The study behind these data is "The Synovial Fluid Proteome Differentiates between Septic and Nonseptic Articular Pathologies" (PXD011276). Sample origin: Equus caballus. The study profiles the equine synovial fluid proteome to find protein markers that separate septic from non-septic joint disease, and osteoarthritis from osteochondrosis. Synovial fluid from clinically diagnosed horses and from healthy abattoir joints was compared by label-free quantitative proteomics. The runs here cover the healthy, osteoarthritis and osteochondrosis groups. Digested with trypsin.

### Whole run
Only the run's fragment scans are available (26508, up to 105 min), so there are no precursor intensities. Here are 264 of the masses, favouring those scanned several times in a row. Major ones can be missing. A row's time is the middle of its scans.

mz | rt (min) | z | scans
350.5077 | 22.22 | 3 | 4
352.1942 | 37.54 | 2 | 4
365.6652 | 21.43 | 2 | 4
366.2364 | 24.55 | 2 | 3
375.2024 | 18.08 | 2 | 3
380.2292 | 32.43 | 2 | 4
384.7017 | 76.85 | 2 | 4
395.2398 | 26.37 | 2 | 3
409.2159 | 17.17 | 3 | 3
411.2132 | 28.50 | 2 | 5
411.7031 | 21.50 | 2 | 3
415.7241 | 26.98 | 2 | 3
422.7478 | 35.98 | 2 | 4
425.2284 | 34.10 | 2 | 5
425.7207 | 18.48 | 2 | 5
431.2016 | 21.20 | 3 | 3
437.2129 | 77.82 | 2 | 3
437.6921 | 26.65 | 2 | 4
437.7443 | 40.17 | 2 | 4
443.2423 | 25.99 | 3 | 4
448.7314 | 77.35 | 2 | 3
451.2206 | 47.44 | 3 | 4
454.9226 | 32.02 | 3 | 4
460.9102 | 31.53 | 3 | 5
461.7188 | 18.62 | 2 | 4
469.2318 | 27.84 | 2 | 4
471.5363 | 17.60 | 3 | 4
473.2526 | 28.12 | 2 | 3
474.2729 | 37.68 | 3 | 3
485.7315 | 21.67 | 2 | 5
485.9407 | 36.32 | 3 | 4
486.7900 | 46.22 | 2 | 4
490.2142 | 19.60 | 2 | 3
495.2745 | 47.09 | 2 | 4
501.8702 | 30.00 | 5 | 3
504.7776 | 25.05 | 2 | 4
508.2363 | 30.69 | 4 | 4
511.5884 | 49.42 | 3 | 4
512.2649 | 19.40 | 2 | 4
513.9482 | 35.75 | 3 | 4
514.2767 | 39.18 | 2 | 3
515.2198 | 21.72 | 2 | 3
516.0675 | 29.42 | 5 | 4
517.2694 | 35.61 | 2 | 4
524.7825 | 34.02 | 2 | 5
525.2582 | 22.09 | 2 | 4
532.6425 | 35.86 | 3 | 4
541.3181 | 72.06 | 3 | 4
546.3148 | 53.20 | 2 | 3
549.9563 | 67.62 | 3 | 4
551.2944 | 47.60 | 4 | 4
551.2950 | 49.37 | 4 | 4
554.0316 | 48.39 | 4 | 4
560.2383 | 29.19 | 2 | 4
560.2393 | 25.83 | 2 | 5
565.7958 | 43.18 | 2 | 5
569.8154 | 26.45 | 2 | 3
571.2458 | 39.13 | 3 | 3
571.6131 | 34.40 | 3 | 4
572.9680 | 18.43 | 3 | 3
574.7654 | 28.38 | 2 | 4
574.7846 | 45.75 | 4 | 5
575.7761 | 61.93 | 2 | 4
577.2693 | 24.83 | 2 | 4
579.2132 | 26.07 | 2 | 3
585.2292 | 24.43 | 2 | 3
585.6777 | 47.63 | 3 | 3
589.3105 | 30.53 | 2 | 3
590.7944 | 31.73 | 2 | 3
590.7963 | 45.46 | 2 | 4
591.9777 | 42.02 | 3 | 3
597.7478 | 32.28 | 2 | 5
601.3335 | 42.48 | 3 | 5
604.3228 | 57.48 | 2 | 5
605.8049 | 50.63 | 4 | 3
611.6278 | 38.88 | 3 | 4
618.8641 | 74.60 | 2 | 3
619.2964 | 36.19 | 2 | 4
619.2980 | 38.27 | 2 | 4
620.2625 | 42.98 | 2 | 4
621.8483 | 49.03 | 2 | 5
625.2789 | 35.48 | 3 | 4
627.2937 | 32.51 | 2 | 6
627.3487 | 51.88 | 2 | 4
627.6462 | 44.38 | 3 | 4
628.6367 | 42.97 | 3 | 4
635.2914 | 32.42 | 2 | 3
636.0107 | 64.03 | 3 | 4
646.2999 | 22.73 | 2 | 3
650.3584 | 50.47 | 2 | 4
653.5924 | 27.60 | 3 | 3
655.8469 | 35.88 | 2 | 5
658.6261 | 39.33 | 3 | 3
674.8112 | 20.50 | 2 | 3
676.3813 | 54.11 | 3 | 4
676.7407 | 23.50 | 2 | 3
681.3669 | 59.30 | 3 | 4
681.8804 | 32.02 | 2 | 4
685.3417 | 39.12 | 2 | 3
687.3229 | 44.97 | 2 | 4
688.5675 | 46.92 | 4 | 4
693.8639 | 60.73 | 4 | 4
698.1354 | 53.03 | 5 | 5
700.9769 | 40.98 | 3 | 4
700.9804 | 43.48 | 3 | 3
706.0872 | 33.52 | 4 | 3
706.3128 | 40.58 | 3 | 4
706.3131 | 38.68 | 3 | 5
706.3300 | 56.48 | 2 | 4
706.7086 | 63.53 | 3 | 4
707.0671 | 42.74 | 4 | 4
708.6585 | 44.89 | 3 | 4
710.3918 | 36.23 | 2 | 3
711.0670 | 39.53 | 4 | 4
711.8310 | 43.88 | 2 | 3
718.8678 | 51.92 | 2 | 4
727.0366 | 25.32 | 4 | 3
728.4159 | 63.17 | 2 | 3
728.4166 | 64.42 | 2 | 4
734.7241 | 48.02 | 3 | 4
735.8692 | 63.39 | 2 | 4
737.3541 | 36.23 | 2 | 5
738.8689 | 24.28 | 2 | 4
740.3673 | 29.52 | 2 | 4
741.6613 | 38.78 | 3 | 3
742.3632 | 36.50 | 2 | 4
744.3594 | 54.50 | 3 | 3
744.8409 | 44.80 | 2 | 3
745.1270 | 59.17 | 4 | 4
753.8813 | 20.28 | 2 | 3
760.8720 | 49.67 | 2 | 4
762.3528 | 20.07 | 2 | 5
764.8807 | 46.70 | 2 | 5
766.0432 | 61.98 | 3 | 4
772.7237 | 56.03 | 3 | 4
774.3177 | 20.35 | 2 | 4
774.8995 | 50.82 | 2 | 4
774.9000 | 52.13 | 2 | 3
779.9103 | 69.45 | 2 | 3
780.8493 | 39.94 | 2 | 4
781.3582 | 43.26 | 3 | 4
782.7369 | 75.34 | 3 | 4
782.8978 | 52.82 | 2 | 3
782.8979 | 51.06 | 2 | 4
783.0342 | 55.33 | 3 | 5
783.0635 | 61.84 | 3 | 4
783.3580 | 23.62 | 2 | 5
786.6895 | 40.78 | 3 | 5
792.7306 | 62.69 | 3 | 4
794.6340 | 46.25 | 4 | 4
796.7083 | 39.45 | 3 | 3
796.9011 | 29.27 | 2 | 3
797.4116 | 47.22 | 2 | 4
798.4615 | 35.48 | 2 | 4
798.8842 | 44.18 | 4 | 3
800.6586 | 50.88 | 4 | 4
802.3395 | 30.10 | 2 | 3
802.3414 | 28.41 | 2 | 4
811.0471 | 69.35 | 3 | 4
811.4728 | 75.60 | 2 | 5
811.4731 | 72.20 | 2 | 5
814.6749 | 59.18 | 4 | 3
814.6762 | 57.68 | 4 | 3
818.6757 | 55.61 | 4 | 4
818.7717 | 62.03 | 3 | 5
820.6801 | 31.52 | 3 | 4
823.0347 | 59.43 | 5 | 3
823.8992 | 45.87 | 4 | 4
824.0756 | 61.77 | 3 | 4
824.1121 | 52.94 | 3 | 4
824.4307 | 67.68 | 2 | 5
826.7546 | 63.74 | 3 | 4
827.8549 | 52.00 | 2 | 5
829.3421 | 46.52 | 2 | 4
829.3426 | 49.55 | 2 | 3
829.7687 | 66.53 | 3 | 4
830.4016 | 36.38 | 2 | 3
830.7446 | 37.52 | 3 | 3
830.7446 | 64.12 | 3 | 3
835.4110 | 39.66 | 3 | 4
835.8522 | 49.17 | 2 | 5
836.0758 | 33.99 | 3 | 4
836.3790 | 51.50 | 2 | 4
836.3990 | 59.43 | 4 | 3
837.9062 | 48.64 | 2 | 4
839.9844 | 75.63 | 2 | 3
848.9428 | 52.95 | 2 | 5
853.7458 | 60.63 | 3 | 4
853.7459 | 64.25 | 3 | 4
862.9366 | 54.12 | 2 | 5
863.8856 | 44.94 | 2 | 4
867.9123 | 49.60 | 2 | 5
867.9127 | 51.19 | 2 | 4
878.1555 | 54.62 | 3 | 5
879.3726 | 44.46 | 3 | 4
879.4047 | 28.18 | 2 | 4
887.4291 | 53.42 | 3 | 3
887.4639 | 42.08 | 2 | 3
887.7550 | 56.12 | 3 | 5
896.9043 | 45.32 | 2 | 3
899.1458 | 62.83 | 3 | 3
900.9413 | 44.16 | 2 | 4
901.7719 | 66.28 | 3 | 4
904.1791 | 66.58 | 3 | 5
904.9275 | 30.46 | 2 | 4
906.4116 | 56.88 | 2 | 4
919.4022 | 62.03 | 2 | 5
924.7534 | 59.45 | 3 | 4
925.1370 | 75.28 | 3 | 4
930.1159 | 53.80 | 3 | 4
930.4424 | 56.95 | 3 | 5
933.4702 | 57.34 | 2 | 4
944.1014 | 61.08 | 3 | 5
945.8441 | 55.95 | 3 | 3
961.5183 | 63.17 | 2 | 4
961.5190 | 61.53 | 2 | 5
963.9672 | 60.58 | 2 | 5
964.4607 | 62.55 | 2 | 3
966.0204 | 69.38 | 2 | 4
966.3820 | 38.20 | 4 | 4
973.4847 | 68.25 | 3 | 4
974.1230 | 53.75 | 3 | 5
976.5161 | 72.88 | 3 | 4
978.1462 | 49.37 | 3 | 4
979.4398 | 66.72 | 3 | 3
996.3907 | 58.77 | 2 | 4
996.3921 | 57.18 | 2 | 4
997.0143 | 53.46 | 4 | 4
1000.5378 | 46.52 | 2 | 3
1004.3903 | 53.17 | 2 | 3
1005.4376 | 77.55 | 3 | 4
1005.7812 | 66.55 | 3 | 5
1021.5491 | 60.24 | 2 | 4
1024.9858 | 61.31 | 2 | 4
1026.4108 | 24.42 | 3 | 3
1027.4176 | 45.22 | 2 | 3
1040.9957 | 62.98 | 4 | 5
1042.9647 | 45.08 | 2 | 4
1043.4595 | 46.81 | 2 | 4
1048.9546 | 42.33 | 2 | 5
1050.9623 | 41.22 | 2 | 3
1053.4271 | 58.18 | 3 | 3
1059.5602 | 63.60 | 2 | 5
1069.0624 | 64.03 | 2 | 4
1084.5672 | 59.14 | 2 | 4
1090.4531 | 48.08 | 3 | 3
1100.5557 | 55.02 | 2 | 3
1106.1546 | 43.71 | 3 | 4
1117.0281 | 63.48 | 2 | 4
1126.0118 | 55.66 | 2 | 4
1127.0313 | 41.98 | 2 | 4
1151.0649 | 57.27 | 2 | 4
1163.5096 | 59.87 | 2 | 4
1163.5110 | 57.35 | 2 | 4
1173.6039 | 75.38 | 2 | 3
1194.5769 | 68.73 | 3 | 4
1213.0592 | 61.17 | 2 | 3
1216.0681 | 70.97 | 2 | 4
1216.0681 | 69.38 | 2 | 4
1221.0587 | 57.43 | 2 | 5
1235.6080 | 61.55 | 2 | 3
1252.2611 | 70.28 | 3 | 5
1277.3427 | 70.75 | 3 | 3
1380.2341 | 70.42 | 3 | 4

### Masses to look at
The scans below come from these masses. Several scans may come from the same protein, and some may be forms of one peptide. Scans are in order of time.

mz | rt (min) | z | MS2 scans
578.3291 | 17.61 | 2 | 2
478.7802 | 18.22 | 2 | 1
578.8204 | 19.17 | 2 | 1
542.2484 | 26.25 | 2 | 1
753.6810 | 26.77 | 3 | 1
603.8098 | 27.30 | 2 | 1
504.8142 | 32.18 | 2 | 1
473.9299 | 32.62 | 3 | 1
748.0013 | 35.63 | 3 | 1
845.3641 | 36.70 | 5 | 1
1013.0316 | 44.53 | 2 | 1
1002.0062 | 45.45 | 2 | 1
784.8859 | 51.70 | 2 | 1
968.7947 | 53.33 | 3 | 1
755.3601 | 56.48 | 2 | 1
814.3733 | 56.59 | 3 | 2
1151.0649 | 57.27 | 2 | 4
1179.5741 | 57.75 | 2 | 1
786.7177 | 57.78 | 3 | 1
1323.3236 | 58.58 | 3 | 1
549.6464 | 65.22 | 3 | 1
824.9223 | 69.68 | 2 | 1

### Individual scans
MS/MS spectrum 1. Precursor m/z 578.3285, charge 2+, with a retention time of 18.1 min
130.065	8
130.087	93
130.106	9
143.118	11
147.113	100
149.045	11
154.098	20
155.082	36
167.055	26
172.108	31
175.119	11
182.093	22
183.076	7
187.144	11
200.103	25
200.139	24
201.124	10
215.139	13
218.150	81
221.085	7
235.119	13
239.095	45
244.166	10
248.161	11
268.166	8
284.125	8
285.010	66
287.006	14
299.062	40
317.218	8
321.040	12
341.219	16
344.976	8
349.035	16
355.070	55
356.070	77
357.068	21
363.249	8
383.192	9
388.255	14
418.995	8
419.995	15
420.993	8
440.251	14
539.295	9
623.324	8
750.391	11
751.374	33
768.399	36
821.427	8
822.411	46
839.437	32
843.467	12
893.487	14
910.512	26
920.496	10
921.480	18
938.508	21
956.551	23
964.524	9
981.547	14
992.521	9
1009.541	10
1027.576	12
ID: QAISRPDAVAK
Match probability: 0.99
Also possible: -
Interpreted peaks: {"y1+": 147.113, "y1-NH3+": 130.087, "y2+": 218.150, "b8-NH3+": 822.411, "b7+": 768.399, "b7-NH3+": 751.374, "b8+": 839.437, "a2+": 172.108, "a9+": 910.512, "b2+": 200.103, "y2-H2O+": 200.139, "y9+": 956.551, "b2-H2O+": 182.093, "b9+": 938.508, "b9-NH3+": 921.480, "y4+": 388.255, "a10+": 981.547, "y8+": 843.467, "b7-H2O+": 750.391, "b10+": 1009.541, "y2-NH3+": 201.124, "b9-H2O+": 920.496, "b4-NH3+": 383.192, "b10-NH3+": 992.521, "b5-NH3+": 539.295, "y3+": 317.218, "b8-H2O+": 821.427, "int(PDA)": 284.125, "b2-NH3+": 183.076}

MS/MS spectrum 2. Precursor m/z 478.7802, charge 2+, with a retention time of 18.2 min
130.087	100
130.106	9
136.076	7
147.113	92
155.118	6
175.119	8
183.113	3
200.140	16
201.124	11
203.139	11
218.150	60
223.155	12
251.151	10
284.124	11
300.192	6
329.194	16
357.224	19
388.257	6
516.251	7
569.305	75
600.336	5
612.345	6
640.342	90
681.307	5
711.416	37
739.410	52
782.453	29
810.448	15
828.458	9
Against scan 1, the neutral mass is about 199.10 Da lighter. Recurring here: scan 1's y1+, y2+ and y4+. Shifted by that mass: scan 1's b7+ to 569.305 (b5+ here), b8+ to 640.342 (b6+ here), b9+ to 739.410 (b7+ here), b10+ to 810.448 (b8+ here).
ID: ISRPDAVAK
Match probability: 0.99
Also possible: -
Interpreted peaks: {"y1-NH3+": 130.087, "y1+": 147.113, "b6+": 640.342, "b5+": 569.305, "y2+": 218.150, "b7+": 739.410, "a7+": 711.416, "a8+": 782.453, "b3+": 357.224, "y2-H2O+": 200.140, "b8+": 810.448, "int(PDA)": 284.124, "b2+": 201.124, "a6+": 612.345, "y3-NH3+": 300.192, "y4+": 388.257, "y6+": 600.336, "b2-H2O+": 183.113}

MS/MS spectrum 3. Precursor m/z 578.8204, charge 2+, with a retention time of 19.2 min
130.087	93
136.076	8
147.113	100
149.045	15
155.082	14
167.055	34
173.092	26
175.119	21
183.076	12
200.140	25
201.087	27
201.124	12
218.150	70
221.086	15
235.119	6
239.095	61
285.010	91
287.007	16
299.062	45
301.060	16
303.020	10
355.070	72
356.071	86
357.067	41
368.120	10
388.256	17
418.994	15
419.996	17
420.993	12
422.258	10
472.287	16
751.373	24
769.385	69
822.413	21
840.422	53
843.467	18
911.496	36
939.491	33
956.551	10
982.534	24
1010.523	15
Relative to scan 1, the neutral mass is about 0.98 Da heavier. The peaks in common include scan 1's y1+, y2+, y4+, y8+ and y9+. Moved by the same mass: scan 1's b2+ to 201.087, b7+ to 769.385, b8+ to 840.422, b9+ to 939.491, b10+ to 1010.523.
ID: Q(+0.98)AISRPDAVAK
Match probability: 0.95
Also possible: -
Interpreted peaks: {"y1+": 147.113, "y1-NH3+": 130.087, "y2+": 218.150, "b7+": 769.385, "b8+": 840.422, "a9+": 911.496, "b9+": 939.491, "b2+": 201.087, "a2+": 173.092, "y2-H2O+": 200.140, "a10+": 982.534, "b7-H2O+": 751.373, "b8-H2O+": 822.413, "y8+": 843.467, "y4+": 388.256, "b10+": 1010.523, "b2-H2O+": 183.076, "y2-NH3+": 201.124, "y9+": 956.551}

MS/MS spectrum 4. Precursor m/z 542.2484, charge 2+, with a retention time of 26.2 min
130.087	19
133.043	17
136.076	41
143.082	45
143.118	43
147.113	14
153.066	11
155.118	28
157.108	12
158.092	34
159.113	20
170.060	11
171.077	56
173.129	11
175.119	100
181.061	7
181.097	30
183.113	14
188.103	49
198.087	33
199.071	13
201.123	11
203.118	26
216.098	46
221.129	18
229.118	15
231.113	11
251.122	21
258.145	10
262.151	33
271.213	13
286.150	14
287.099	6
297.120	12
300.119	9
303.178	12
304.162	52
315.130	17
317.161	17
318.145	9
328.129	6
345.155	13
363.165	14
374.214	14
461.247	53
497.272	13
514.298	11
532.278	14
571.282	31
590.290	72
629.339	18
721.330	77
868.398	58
ID: NTFMESAGAR
Match probability: 0.99
Also possible: -
Interpreted peaks: {"y1+": 175.119, "y7+": 721.330, "y6+": 590.290, "y8+": 868.398, "y5+": 461.247, "a2+": 188.103, "b2+": 216.098, "y1-NH3+": 158.092, "b2-H2O+": 198.087, "b3+": 363.165, "y3-NH3+": 286.150, "y4+": 374.214, "b3-H2O+": 345.155, "b2-NH3+": 199.071, "y3+": 303.178, "y1-H2O+": 157.108}

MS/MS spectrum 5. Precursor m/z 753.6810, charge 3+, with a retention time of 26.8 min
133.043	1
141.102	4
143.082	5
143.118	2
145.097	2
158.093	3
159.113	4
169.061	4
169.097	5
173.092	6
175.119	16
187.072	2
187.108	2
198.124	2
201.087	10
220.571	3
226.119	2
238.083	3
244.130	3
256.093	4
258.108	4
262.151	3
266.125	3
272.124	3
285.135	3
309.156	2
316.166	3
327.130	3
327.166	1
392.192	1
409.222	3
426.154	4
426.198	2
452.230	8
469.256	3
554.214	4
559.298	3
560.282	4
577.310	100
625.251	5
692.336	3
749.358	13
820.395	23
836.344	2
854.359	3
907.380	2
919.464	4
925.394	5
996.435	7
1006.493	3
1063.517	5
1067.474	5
ID: C(+57.02)QHQAQTAAAEGSVAGDPAFSR
Match probability: 0.99
Also possible: -
Interpreted peaks: {"y5+": 577.310, "y8+": 820.395, "y1+": 175.119, "y7+": 749.358, "int(AE)": 201.087, "b9+": 996.435, "int(TA)": 173.092, "b8+": 925.394, "int(AA)": 143.082, "int(PA)": 169.097, "y11+": 1063.517, "b10+": 1067.474, "b5+": 625.251, "b3+": 426.154, "y5-NH3+": 560.282, "b4+": 554.214, "int(AEG)": 258.108, "int(EG-H2O)": 169.061, "int(SV-CO)": 159.113, "int(PA-CO)": 141.102, "y9+": 919.464, "y6+": 692.336, "y10+": 1006.493, "y2+": 262.151, "y3+": 409.222, "int(TAA)": 244.130, "int(QH)": 266.125, "int(PAF)": 316.166, "y1-NH3+": 158.093, "int(AAE)": 272.124, "y5-H2O+": 559.298, "b7+": 854.359, "int(TA-CO)": 145.097, "b8-H2O+": 907.380, "int(TAA-H2O)": 226.119, "int(EG)": 187.072, "b7-H2O+": 836.344, "int(SV)": 187.108, "y3-NH3+": 392.192, "a1+": 133.043}

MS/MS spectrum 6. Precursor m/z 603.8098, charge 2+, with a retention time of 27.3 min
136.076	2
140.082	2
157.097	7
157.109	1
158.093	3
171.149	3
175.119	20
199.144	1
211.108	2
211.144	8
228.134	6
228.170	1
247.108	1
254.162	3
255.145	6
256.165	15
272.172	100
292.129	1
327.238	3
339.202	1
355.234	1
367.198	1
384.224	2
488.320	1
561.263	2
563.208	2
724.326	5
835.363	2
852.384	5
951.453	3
ID: VGVVQYSSDPR
Match probability: 0.99
Also possible: -
Interpreted peaks: {"y2+": 272.172, "y1+": 175.119, "b3+": 256.165, "b2+": 157.097, "y2-NH3+": 255.145, "int(VQ)": 228.134, "y6+": 724.326, "y7+": 852.384, "int(VV-CO)": 171.149, "y2-H2O+": 254.162, "y8+": 951.453, "a4+": 327.238, "y1-NH3+": 158.093, "Y immonium": 136.076, "y5+": 561.263, "int(GVVQ)": 384.224, "y7-NH3+": 835.363, "a3+": 228.170, "y1-H2O+": 157.109, "b4+": 355.234, "int(QY)": 292.129, "int(VV)": 199.144}

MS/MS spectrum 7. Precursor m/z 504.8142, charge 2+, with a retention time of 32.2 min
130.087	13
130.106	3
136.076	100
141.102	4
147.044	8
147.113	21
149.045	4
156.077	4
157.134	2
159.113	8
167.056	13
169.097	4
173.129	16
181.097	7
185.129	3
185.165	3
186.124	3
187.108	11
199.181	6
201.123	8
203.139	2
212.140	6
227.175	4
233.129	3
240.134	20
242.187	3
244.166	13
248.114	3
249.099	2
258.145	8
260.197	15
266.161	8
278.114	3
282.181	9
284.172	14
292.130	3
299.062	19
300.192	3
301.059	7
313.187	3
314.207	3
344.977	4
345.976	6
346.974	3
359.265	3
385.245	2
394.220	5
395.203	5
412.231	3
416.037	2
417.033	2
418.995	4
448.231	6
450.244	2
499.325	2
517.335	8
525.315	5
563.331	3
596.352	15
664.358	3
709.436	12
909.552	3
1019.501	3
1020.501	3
ID: VSILAIQHK
Match probability: 0.99
Also possible: -
Interpreted peaks: {"y1+": 147.113, "y5+": 596.352, "y2+": 284.172, "y1-NH3+": 130.087, "y6+": 709.436, "b2+": 187.108, "b3-H2O+": 282.181, "y2-H2O+": 266.161, "a2+": 159.113, "y4+": 525.315, "y3-H2O+": 394.220, "y3-NH3+": 395.203, "b2-H2O+": 169.097, "y3+": 412.231, "b3+": 300.192, "y8+": 909.552, "int(SIL)": 314.207, "int(AIQ)": 313.187, "int(SILA)": 385.245, "int(AIQH)": 450.244}

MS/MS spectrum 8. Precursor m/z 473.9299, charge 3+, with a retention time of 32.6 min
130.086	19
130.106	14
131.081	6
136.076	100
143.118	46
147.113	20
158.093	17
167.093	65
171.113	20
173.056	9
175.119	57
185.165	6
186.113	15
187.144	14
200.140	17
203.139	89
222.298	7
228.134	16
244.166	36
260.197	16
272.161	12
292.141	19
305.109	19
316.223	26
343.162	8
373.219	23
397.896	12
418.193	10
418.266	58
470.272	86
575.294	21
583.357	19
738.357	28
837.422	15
ID: H(+57.02)PPSVYVLPPTR
Match probability: 0.40
Also possible: (+57.02)-HPPSVYVLPPTR 0.30
The peaks do not settle the modification site.
Interpreted peaks, assuming the first: {"Y immonium": 136.076, "y4+": 470.272, "a1+": 167.093, "y1+": 175.119, "b6+": 738.357, "y3+": 373.219, "b5+": 575.294, "y5+": 583.357, "b2+": 292.141, "y1-NH3+": 158.093, "b7+": 837.422}

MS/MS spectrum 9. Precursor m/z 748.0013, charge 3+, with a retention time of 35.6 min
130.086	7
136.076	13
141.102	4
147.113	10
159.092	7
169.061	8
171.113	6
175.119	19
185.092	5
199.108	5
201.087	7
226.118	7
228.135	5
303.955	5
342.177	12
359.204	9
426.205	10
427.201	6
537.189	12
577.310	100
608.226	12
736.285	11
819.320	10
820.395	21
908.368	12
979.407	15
ID: C(+57.02)Q(-17.03)HQAQTAAAEGSVAGDPAFSR
Match probability: 0.20
Also possible: C(+57.02)QHQ(-17.03)AQTAAAEGSVAGDPAFSR 0.20
The peaks do not settle the modification site.
Interpreted peaks, assuming the first: {"y5+": 577.310, "y8+": 820.395, "y1+": 175.119, "b9+": 979.407, "b5+": 608.226, "b8+": 908.368, "b4+": 537.189, "b6+": 736.285, "b7-H2O+": 819.320, "int(AE)": 201.087, "int(VA)": 171.113, "int(VAG)": 228.135}

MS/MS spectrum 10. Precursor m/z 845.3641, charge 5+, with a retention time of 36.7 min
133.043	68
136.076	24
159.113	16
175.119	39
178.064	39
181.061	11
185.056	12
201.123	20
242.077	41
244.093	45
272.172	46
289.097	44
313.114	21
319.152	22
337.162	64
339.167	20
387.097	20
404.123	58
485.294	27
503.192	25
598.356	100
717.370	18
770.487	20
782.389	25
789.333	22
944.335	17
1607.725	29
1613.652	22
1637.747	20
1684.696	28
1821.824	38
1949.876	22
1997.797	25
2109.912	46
ID: AQHC(+57.02)SC(+57.02)EAGFHLSGAAAGDSVC(+57.02)QDVNEC(+57.02)ELYGQEGRPR
Match probability: 0.90
Also possible: -
Interpreted peaks: {"C(cam) immonium": 133.043, "b3+": 337.162, "int(C(+57.02)QD)": 404.123, "y2+": 272.172, "y17+": 2109.912, "int(QD)": 244.093, "int(C(+57.02)Q)": 289.097, "y1+": 175.119, "y15+": 1821.824, "y13+": 1607.725, "b16+": 1684.696, "y4+": 485.294, "int(VC(+57.02)QD)": 503.192, "y7-NH3+": 782.389, "b20-NH3+": 1997.797, "Y immonium": 136.076, "b3-H2O+": 319.152, "y16+": 1949.876, "b15+": 1613.652, "int(LS)": 201.123, "b8+": 944.335}

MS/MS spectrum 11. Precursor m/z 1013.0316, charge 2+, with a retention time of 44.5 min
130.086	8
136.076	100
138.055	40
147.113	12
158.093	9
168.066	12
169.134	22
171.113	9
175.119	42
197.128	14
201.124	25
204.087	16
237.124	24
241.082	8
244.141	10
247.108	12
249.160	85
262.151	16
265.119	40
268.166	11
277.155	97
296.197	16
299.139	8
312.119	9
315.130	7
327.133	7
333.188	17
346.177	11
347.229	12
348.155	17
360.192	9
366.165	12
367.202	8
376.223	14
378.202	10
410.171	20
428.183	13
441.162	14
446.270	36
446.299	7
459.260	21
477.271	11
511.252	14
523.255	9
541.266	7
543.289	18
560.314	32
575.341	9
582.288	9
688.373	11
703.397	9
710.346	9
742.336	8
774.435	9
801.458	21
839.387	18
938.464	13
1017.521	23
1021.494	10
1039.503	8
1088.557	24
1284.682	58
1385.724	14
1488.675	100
ID: YLVTYTPVAGGEAQEVTVK
Match probability: 0.99
Also possible: -
Interpreted peaks: {"Y immonium": 136.076, "b2+": 277.155, "a2+": 249.160, "y13+": 1284.682, "y11+": 1088.557, "y10+": 1017.521, "b4-H2O+": 459.260, "int(TYT-H2O)": 348.155, "int(PVAGGE)": 511.252, "y14+": 1385.724, "b3+": 376.223, "int(TYT)": 366.165, "y1+": 147.113, "y3+": 347.229, "int(PVA)": 268.166, "b4+": 477.271, "y5+": 575.341, "y6+": 703.397, "y7+": 774.435, "y1-NH3+": 130.086, "int(AGGE)": 315.130, "y4+": 446.299}

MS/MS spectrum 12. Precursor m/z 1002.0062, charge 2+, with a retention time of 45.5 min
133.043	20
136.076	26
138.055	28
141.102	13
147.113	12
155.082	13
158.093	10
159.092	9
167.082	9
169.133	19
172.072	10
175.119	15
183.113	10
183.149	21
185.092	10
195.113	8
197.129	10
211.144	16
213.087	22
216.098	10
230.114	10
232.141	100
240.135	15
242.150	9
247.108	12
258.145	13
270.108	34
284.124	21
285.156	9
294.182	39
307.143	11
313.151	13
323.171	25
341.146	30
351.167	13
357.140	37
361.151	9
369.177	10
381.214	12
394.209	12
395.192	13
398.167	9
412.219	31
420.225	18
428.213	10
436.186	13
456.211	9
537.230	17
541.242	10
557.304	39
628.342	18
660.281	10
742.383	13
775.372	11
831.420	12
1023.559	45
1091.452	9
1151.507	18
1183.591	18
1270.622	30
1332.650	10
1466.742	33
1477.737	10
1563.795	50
ID: VGPDAPPVSC(+57.02)PALNAPLDGR
Match probability: 0.99
Also possible: -
Interpreted peaks: {"y2+": 232.141, "y15+": 1563.795, "y10+": 1023.559, "y5+": 557.304, "int(PPV)": 294.182, "int(GPD)": 270.108, "y14+": 1466.742, "y12+": 1270.622, "int(GPDA)": 341.146, "int(PDA)": 284.124, "C(cam) immonium": 133.043, "y11+": 1183.591, "y6+": 628.342, "y1+": 175.119, "b4-H2O+": 351.167, "y7+": 742.383, "int(PPVS)": 381.214, "y1-NH3+": 158.093, "int(PPVSC(+57.02))": 541.242, "b4+": 369.177}

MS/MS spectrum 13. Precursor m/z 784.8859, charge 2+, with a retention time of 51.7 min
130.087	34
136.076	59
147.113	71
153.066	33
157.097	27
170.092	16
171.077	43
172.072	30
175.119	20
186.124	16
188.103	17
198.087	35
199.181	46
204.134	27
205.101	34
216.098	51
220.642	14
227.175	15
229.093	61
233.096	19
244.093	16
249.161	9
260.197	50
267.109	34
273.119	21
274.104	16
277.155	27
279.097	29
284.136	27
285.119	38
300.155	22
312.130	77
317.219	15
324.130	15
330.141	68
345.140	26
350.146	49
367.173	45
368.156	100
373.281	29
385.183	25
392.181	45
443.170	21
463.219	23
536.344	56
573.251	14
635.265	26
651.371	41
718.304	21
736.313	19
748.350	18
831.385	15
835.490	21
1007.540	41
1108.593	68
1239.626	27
ID: GGNTMTGDAIDYLIK
Match probability: 0.99
Also possible: -
Interpreted peaks: {"b4-H2O+": 312.130, "y1+": 147.113, "b4+": 330.141, "y10+": 1108.593, "b3+": 229.093, "Y immonium": 136.076, "y4+": 536.344, "y2+": 260.197, "int(IDY)": 392.181, "y5+": 651.371, "y9+": 1007.540, "y1-NH3+": 130.087, "y3+": 373.281, "y11+": 1239.626, "int(TGDA)": 345.140, "int(AIDY)": 463.219, "int(DAI)": 300.155, "b5-H2O+": 443.170, "int(GNT)": 273.119, "y7+": 835.490, "int(GDA)": 244.093, "int(TGD)": 274.104}

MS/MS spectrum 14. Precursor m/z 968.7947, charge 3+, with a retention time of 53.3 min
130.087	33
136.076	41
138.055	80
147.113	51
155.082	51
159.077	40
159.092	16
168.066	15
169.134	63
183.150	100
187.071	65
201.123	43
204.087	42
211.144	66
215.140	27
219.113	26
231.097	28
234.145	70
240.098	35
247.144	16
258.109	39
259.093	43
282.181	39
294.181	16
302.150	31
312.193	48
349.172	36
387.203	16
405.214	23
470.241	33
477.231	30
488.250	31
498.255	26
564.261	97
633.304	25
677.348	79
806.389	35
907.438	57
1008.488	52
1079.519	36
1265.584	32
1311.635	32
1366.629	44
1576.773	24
ID: ISVFATYSSGEGEPLTGEATTELSQDSK
Match probability: 0.99
Also possible: -
Interpreted peaks: {"int(PL-CO)": 183.150, "y5+": 564.261, "y6+": 677.348, "y2+": 234.145, "int(PL)": 211.144, "int(GE)": 187.071, "y8+": 907.438, "y9+": 1008.488, "y1+": 147.113, "int(PLT)": 312.193, "y13+": 1366.629, "b2+": 201.123, "Y immonium": 136.076, "int(TG)": 159.077, "b3-H2O+": 282.181, "int(GEA)": 258.109, "y10+": 1079.519, "y3+": 349.172, "y7+": 806.389, "int(GEA-H2O)": 240.098, "y1-NH3+": 130.087, "y12+": 1265.584, "y4+": 477.231, "int(TE)": 231.097, "int(LT)": 215.140, "int(PLTGE)": 498.255, "int(FA)": 219.113, "y15+": 1576.773, "int(SVFA)": 405.214, "int(VF)": 247.144, "int(PLT-H2O)": 294.181}

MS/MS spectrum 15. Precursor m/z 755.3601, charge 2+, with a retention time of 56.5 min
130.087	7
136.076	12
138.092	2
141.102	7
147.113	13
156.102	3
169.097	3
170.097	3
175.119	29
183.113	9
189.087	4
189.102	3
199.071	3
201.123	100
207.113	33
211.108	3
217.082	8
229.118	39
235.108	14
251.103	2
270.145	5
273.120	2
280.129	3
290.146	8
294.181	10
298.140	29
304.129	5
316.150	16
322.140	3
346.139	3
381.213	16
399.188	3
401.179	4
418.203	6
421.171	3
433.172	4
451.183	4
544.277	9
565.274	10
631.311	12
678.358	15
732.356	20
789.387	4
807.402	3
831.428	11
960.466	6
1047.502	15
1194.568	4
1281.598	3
ID: DLSFSEVTSYSFK
Match probability: 0.99
Also possible: -
Interpreted peaks: {"a2+": 201.123, "b2+": 229.118, "int(SF-CO)": 207.113, "b3-H2O+": 298.140, "y6+": 732.356, "y3+": 381.213, "b3+": 316.150, "y9+": 1047.502, "int(SF)": 235.108, "y1+": 147.113, "Y immonium": 136.076, "y5+": 631.311, "y7+": 831.428, "y2+": 294.181, "y4+": 544.277, "int(SE)": 217.082, "y1-NH3+": 130.087, "y8+": 960.466, "int(SFS-H2O)": 304.129, "int(TS)": 189.087, "y10+": 1194.568, "int(SFSE)": 451.183, "b2-H2O+": 211.108, "y11+": 1281.598, "int(SE-H2O)": 199.071, "int(SFS)": 322.140, "int(SY)": 251.103}

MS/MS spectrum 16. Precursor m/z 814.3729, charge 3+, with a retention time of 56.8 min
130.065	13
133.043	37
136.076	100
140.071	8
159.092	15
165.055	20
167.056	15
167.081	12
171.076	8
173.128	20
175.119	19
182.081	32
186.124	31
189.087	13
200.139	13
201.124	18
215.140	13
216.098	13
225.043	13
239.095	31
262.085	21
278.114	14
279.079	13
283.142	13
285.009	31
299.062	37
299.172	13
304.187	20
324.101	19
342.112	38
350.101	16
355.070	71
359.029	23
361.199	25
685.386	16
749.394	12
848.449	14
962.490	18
ID: STGKPTLYNVSLVMSDM(+15.99)ASTC(+57.02)Y
Match probability: 0.45
Also possible: STGKPTLYNVSLVM(+15.99)SDMASTC(+57.02)Y 0.45
The peaks do not settle the modification site.
Interpreted peaks, assuming the first: {"Y immonium": 136.076, "y2+": 342.112, "C(cam) immonium": 133.043, "y1+": 182.081, "y2-H2O+": 324.101, "b9+": 962.490, "b7+": 685.386, "int(SDM(+15.99))": 350.101, "b8+": 848.449, "b2+": 189.087, "b2-H2O+": 171.076}

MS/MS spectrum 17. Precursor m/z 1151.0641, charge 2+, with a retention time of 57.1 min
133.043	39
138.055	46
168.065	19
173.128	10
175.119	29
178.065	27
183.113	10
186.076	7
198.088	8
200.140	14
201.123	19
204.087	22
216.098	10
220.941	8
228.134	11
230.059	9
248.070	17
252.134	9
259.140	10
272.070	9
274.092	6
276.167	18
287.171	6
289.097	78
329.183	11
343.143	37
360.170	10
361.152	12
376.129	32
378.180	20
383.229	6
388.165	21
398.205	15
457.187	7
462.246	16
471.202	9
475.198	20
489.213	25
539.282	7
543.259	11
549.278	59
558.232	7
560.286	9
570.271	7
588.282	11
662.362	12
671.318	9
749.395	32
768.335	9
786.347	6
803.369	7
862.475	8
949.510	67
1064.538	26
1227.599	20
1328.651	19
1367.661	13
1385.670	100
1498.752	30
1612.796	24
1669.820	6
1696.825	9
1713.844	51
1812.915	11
ID: LSC(+57.02)QVTNLGTYDSLSISWTR
Match probability: 0.99
Also possible: -
Interpreted peaks: {"y12+": 1385.670, "int(C(+57.02)Q)": 289.097, "y8+": 949.510, "y4+": 549.278, "y15+": 1713.844, "C(cam) immonium": 133.043, "b3-H2O+": 343.143, "int(SC(+57.02)Q)": 376.129, "y6+": 749.395, "y13+": 1498.752, "y1+": 175.119, "y9+": 1064.538, "b4+": 489.213, "y14+": 1612.796, "int(C(+57.02)QV)": 388.165, "y10+": 1227.599, "int(SC(+57.02)QV)": 475.198, "y11+": 1328.651, "b2+": 201.123, "y2+": 276.167, "int(SC(+57.02))": 248.070, "y3+": 462.246, "int(QV-CO)": 200.140, "y12-H2O+": 1367.661, "b3+": 361.152, "y5+": 662.362, "b5+": 588.282, "int(QV)": 228.134, "y16+": 1812.915, "int(QVT)": 329.183, "b2-H2O+": 183.113, "y2-NH3+": 259.140, "a2+": 173.128, "int(TN)": 216.098, "y15-NH3+": 1696.825, "b4-H2O+": 471.202, "b6-H2O+": 671.318, "int(SC(+57.02)-H2O)": 230.059, "a5+": 560.286, "y7+": 862.475, "int(TN-H2O)": 198.088, "b5-H2O+": 570.271, "b7+": 803.369, "b7-NH3+": 786.347}

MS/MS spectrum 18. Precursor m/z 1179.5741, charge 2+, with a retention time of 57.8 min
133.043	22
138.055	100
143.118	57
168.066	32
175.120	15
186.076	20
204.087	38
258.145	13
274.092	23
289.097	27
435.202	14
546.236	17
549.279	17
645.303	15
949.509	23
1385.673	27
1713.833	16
ID: (+57.02)-LSC(+57.02)QVTNLGTYDSLSISWTR
Match probability: 0.35
Also possible: -
Interpreted peaks: {"a1+": 143.118, "int(C(+57.02)Q)": 289.097, "y12+": 1385.673, "y8+": 949.509, "C(cam) immonium": 133.043, "y4+": 549.279, "b4+": 546.236, "y15+": 1713.833, "y1+": 175.120, "b5+": 645.303, "b2+": 258.145}

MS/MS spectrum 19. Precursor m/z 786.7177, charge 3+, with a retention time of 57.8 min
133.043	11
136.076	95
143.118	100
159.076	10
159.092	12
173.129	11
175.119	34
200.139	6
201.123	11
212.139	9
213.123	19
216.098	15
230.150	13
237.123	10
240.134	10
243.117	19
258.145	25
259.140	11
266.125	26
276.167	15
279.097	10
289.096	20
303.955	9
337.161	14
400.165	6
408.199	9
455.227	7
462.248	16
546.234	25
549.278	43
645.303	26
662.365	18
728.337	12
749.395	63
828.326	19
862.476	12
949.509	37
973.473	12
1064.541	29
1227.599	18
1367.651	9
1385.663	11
Relative to scan 17, this peptide measures about 57.02 Da heavier. Recurring here: scan 17's y4+, y5+, y6+, y7+, y8+, y9+, y10+ and y12+. Moved by the same mass: that scan's b2+ to 258.145, b4+ to 546.234, b5+ to 645.303.
ID: (+57.02)-LSC(+57.02)QVTNLGTYDSLSISWTR
Match probability: 0.70
Also possible: -
Interpreted peaks: {"a1+": 143.118, "Y immonium": 136.076, "y6+": 749.395, "y4+": 549.278, "y8+": 949.509, "y1+": 175.119, "y9+": 1064.541, "b5+": 645.303, "b4+": 546.234, "b2+": 258.145, "int(C(+57.02)Q)": 289.096, "y5+": 662.365, "y10+": 1227.599, "y3+": 462.248, "int(TN)": 216.098, "y2+": 276.167, "a2+": 230.150, "W immonium": 159.092, "y7+": 862.476, "b8+": 973.473, "b6-H2O+": 728.337, "int(VT)": 201.123, "C(cam) immonium": 133.043, "int(VT-CO)": 173.129, "y2-NH3+": 259.140, "y12+": 1385.663, "int(GT)": 159.076, "b2-H2O+": 240.134, "int(YD)": 279.097, "y12-H2O+": 1367.651, "b3-H2O+": 400.165}

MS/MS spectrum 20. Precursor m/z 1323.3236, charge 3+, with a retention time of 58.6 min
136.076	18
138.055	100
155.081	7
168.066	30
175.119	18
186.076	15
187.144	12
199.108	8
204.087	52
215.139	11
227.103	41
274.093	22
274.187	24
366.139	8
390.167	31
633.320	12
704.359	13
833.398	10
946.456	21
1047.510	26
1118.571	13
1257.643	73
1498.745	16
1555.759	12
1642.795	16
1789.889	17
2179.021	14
ID: TLENLTPDTKYEVSVVPEYFSGPGSPLTGNAATEEVR
Match probability: 0.90
Also possible: -
Interpreted peaks: {"y12+": 1257.643, "int(PE)": 227.103, "int(PEY)": 390.167, "y10+": 1047.510, "y2+": 274.187, "y9+": 946.456, "y1+": 175.119, "Y immonium": 136.076, "y17+": 1642.795, "y15+": 1498.745, "y21+": 2179.021, "y6+": 704.359, "a2+": 187.144, "y5+": 633.320, "y16+": 1555.759, "b2+": 215.139, "int(TP)": 199.108, "int(GP)": 155.081}

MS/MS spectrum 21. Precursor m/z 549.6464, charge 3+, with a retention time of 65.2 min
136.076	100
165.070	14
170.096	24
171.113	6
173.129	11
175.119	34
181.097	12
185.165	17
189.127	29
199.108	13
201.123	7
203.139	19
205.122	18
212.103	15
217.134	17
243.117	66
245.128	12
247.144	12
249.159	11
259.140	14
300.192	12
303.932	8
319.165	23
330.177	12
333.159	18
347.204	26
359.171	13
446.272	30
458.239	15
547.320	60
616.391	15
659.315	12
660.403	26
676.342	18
ID: NPFVFAPTLLTVATR
Match probability: 0.99
Also possible: -
Interpreted peaks: {"y5+": 547.320, "y1+": 175.119, "y4+": 446.272, "y3+": 347.204, "y6+": 660.403, "b6+": 676.342, "b2+": 212.103, "b4+": 458.239, "y2-NH3+": 259.140, "b3+": 359.171, "b6-NH3+": 659.315, "y3-NH3+": 330.177}

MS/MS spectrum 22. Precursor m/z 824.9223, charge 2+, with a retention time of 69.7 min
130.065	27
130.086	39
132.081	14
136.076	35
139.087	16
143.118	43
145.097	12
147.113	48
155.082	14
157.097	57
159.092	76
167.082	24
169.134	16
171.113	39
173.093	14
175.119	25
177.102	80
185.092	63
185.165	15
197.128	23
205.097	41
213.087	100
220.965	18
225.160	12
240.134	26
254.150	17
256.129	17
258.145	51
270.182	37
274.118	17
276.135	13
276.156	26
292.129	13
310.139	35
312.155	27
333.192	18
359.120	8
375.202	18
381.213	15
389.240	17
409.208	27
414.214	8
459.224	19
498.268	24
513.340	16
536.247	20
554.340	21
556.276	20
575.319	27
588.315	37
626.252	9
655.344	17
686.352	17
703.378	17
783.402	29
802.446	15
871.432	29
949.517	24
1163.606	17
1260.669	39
ID: GFSPPDVFVQWLQ(+0.98)K
Match probability: 0.99
Also possible: -
Interpreted peaks: {"a2+": 177.102, "W immonium": 159.092, "y2-H2O+": 258.145, "y1+": 147.113, "b2+": 205.097, "y1-NH3+": 130.086, "y10+": 1260.669, "int(PPD)": 310.139, "y4+": 575.319, "int(PPDV)": 409.208, "int(PDV)": 312.155, "y2+": 276.156, "y7+": 949.517, "int(PPDVF)": 556.276, "int(PDVF)": 459.224, "int(FVQ)": 375.202, "y5+": 703.378, "y9+": 1163.606, "y5-NH3+": 686.352, "y3+": 389.240, "int(PPDVFV)": 655.344, "b3-H2O+": 274.118, "y6+": 802.446, "b3+": 292.129, "int(VQW)": 414.214}

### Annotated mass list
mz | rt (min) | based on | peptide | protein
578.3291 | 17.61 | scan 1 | QAISRPDAVAK | IGHM
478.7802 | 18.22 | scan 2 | ISRPDAVAK | IGHM
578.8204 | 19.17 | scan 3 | Q(+0.98)AISRPDAVAK | IGHM
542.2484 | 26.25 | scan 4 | NTFMESAGAR | COL12A1
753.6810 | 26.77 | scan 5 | C(+57.02)QHQAQTAAAEGSVAGDPAFSR | FBLN7
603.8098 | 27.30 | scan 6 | VGVVQYSSDPR | COL12A1
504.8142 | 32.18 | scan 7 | VSILAIQHK | IGHM
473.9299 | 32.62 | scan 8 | H(+57.02)PPSVYVLPPTR (only a guess) | IGHM, if the peptide is right
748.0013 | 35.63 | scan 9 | C(+57.02)Q(-17.03)HQAQTAAAEGSVAGDPAFSR (only a guess) | FBLN7, if the peptide is right
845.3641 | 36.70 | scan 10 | AQHC(+57.02)SC(+57.02)EAGFHLSGAAAGDSVC(+57.02)QDVNEC(+57.02)ELYGQEGRPR | FBLN7
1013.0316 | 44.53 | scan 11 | YLVTYTPVAGGEAQEVTVK | COL12A1
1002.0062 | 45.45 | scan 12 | VGPDAPPVSC(+57.02)PALNAPLDGR | FBLN7
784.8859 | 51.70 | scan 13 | GGNTMTGDAIDYLIK | COL12A1
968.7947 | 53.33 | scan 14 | ISVFATYSSGEGEPLTGEATTELSQDSK | COL12A1
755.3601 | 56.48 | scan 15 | DLSFSEVTSYSFK | COL12A1
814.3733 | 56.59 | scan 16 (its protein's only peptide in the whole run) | STGKPTLYNVSLVMSDM(+15.99)ASTC(+57.02)Y (site uncertain) | IGHM (rests on one peptide)
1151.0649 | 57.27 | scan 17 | LSC(+57.02)QVTNLGTYDSLSISWTR | IGHM
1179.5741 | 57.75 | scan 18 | (+57.02)-LSC(+57.02)QVTNLGTYDSLSISWTR (only a guess) | IGHM, if the peptide is right
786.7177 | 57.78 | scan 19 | (+57.02)-LSC(+57.02)QVTNLGTYDSLSISWTR (uncertain) | IGHM, if the peptide is right
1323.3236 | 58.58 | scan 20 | TLENLTPDTKYEVSVVPEYFSGPGSPLTGNAATEEVR | COL12A1
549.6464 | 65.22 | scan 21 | NPFVFAPTLLTVATR | AFM
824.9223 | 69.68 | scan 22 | GFSPPDVFVQWLQ(+0.98)K | IGHM

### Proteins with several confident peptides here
- Scans 1, 2, 3, 17 and 22: 4 peptides of Ig mu chain C region (IGHM, A0A3Q2H908). These scans cover residues 369-388, 443-453 and 482-495 of its 601 residues. Scans 8, 18 and 19 may belong here too.
- Scans 4, 6, 11, 13, 14, 15 and 20: 7 peptides of Collagen alpha-1(XII) chain (COL12A1, A0A3Q2HPX3). These scans cover residues 179-189, 214-238, 637-649, 778-814, 844-862 and 973-1000 of its 3120 residues.
- Scans 5, 10 and 12: 3 peptides of Fibulin-7 (FBLN7, F6WD07). These scans cover residues 99-118, 198-219 and 229-266 of its 467 residues. Scan 9 may belong here too.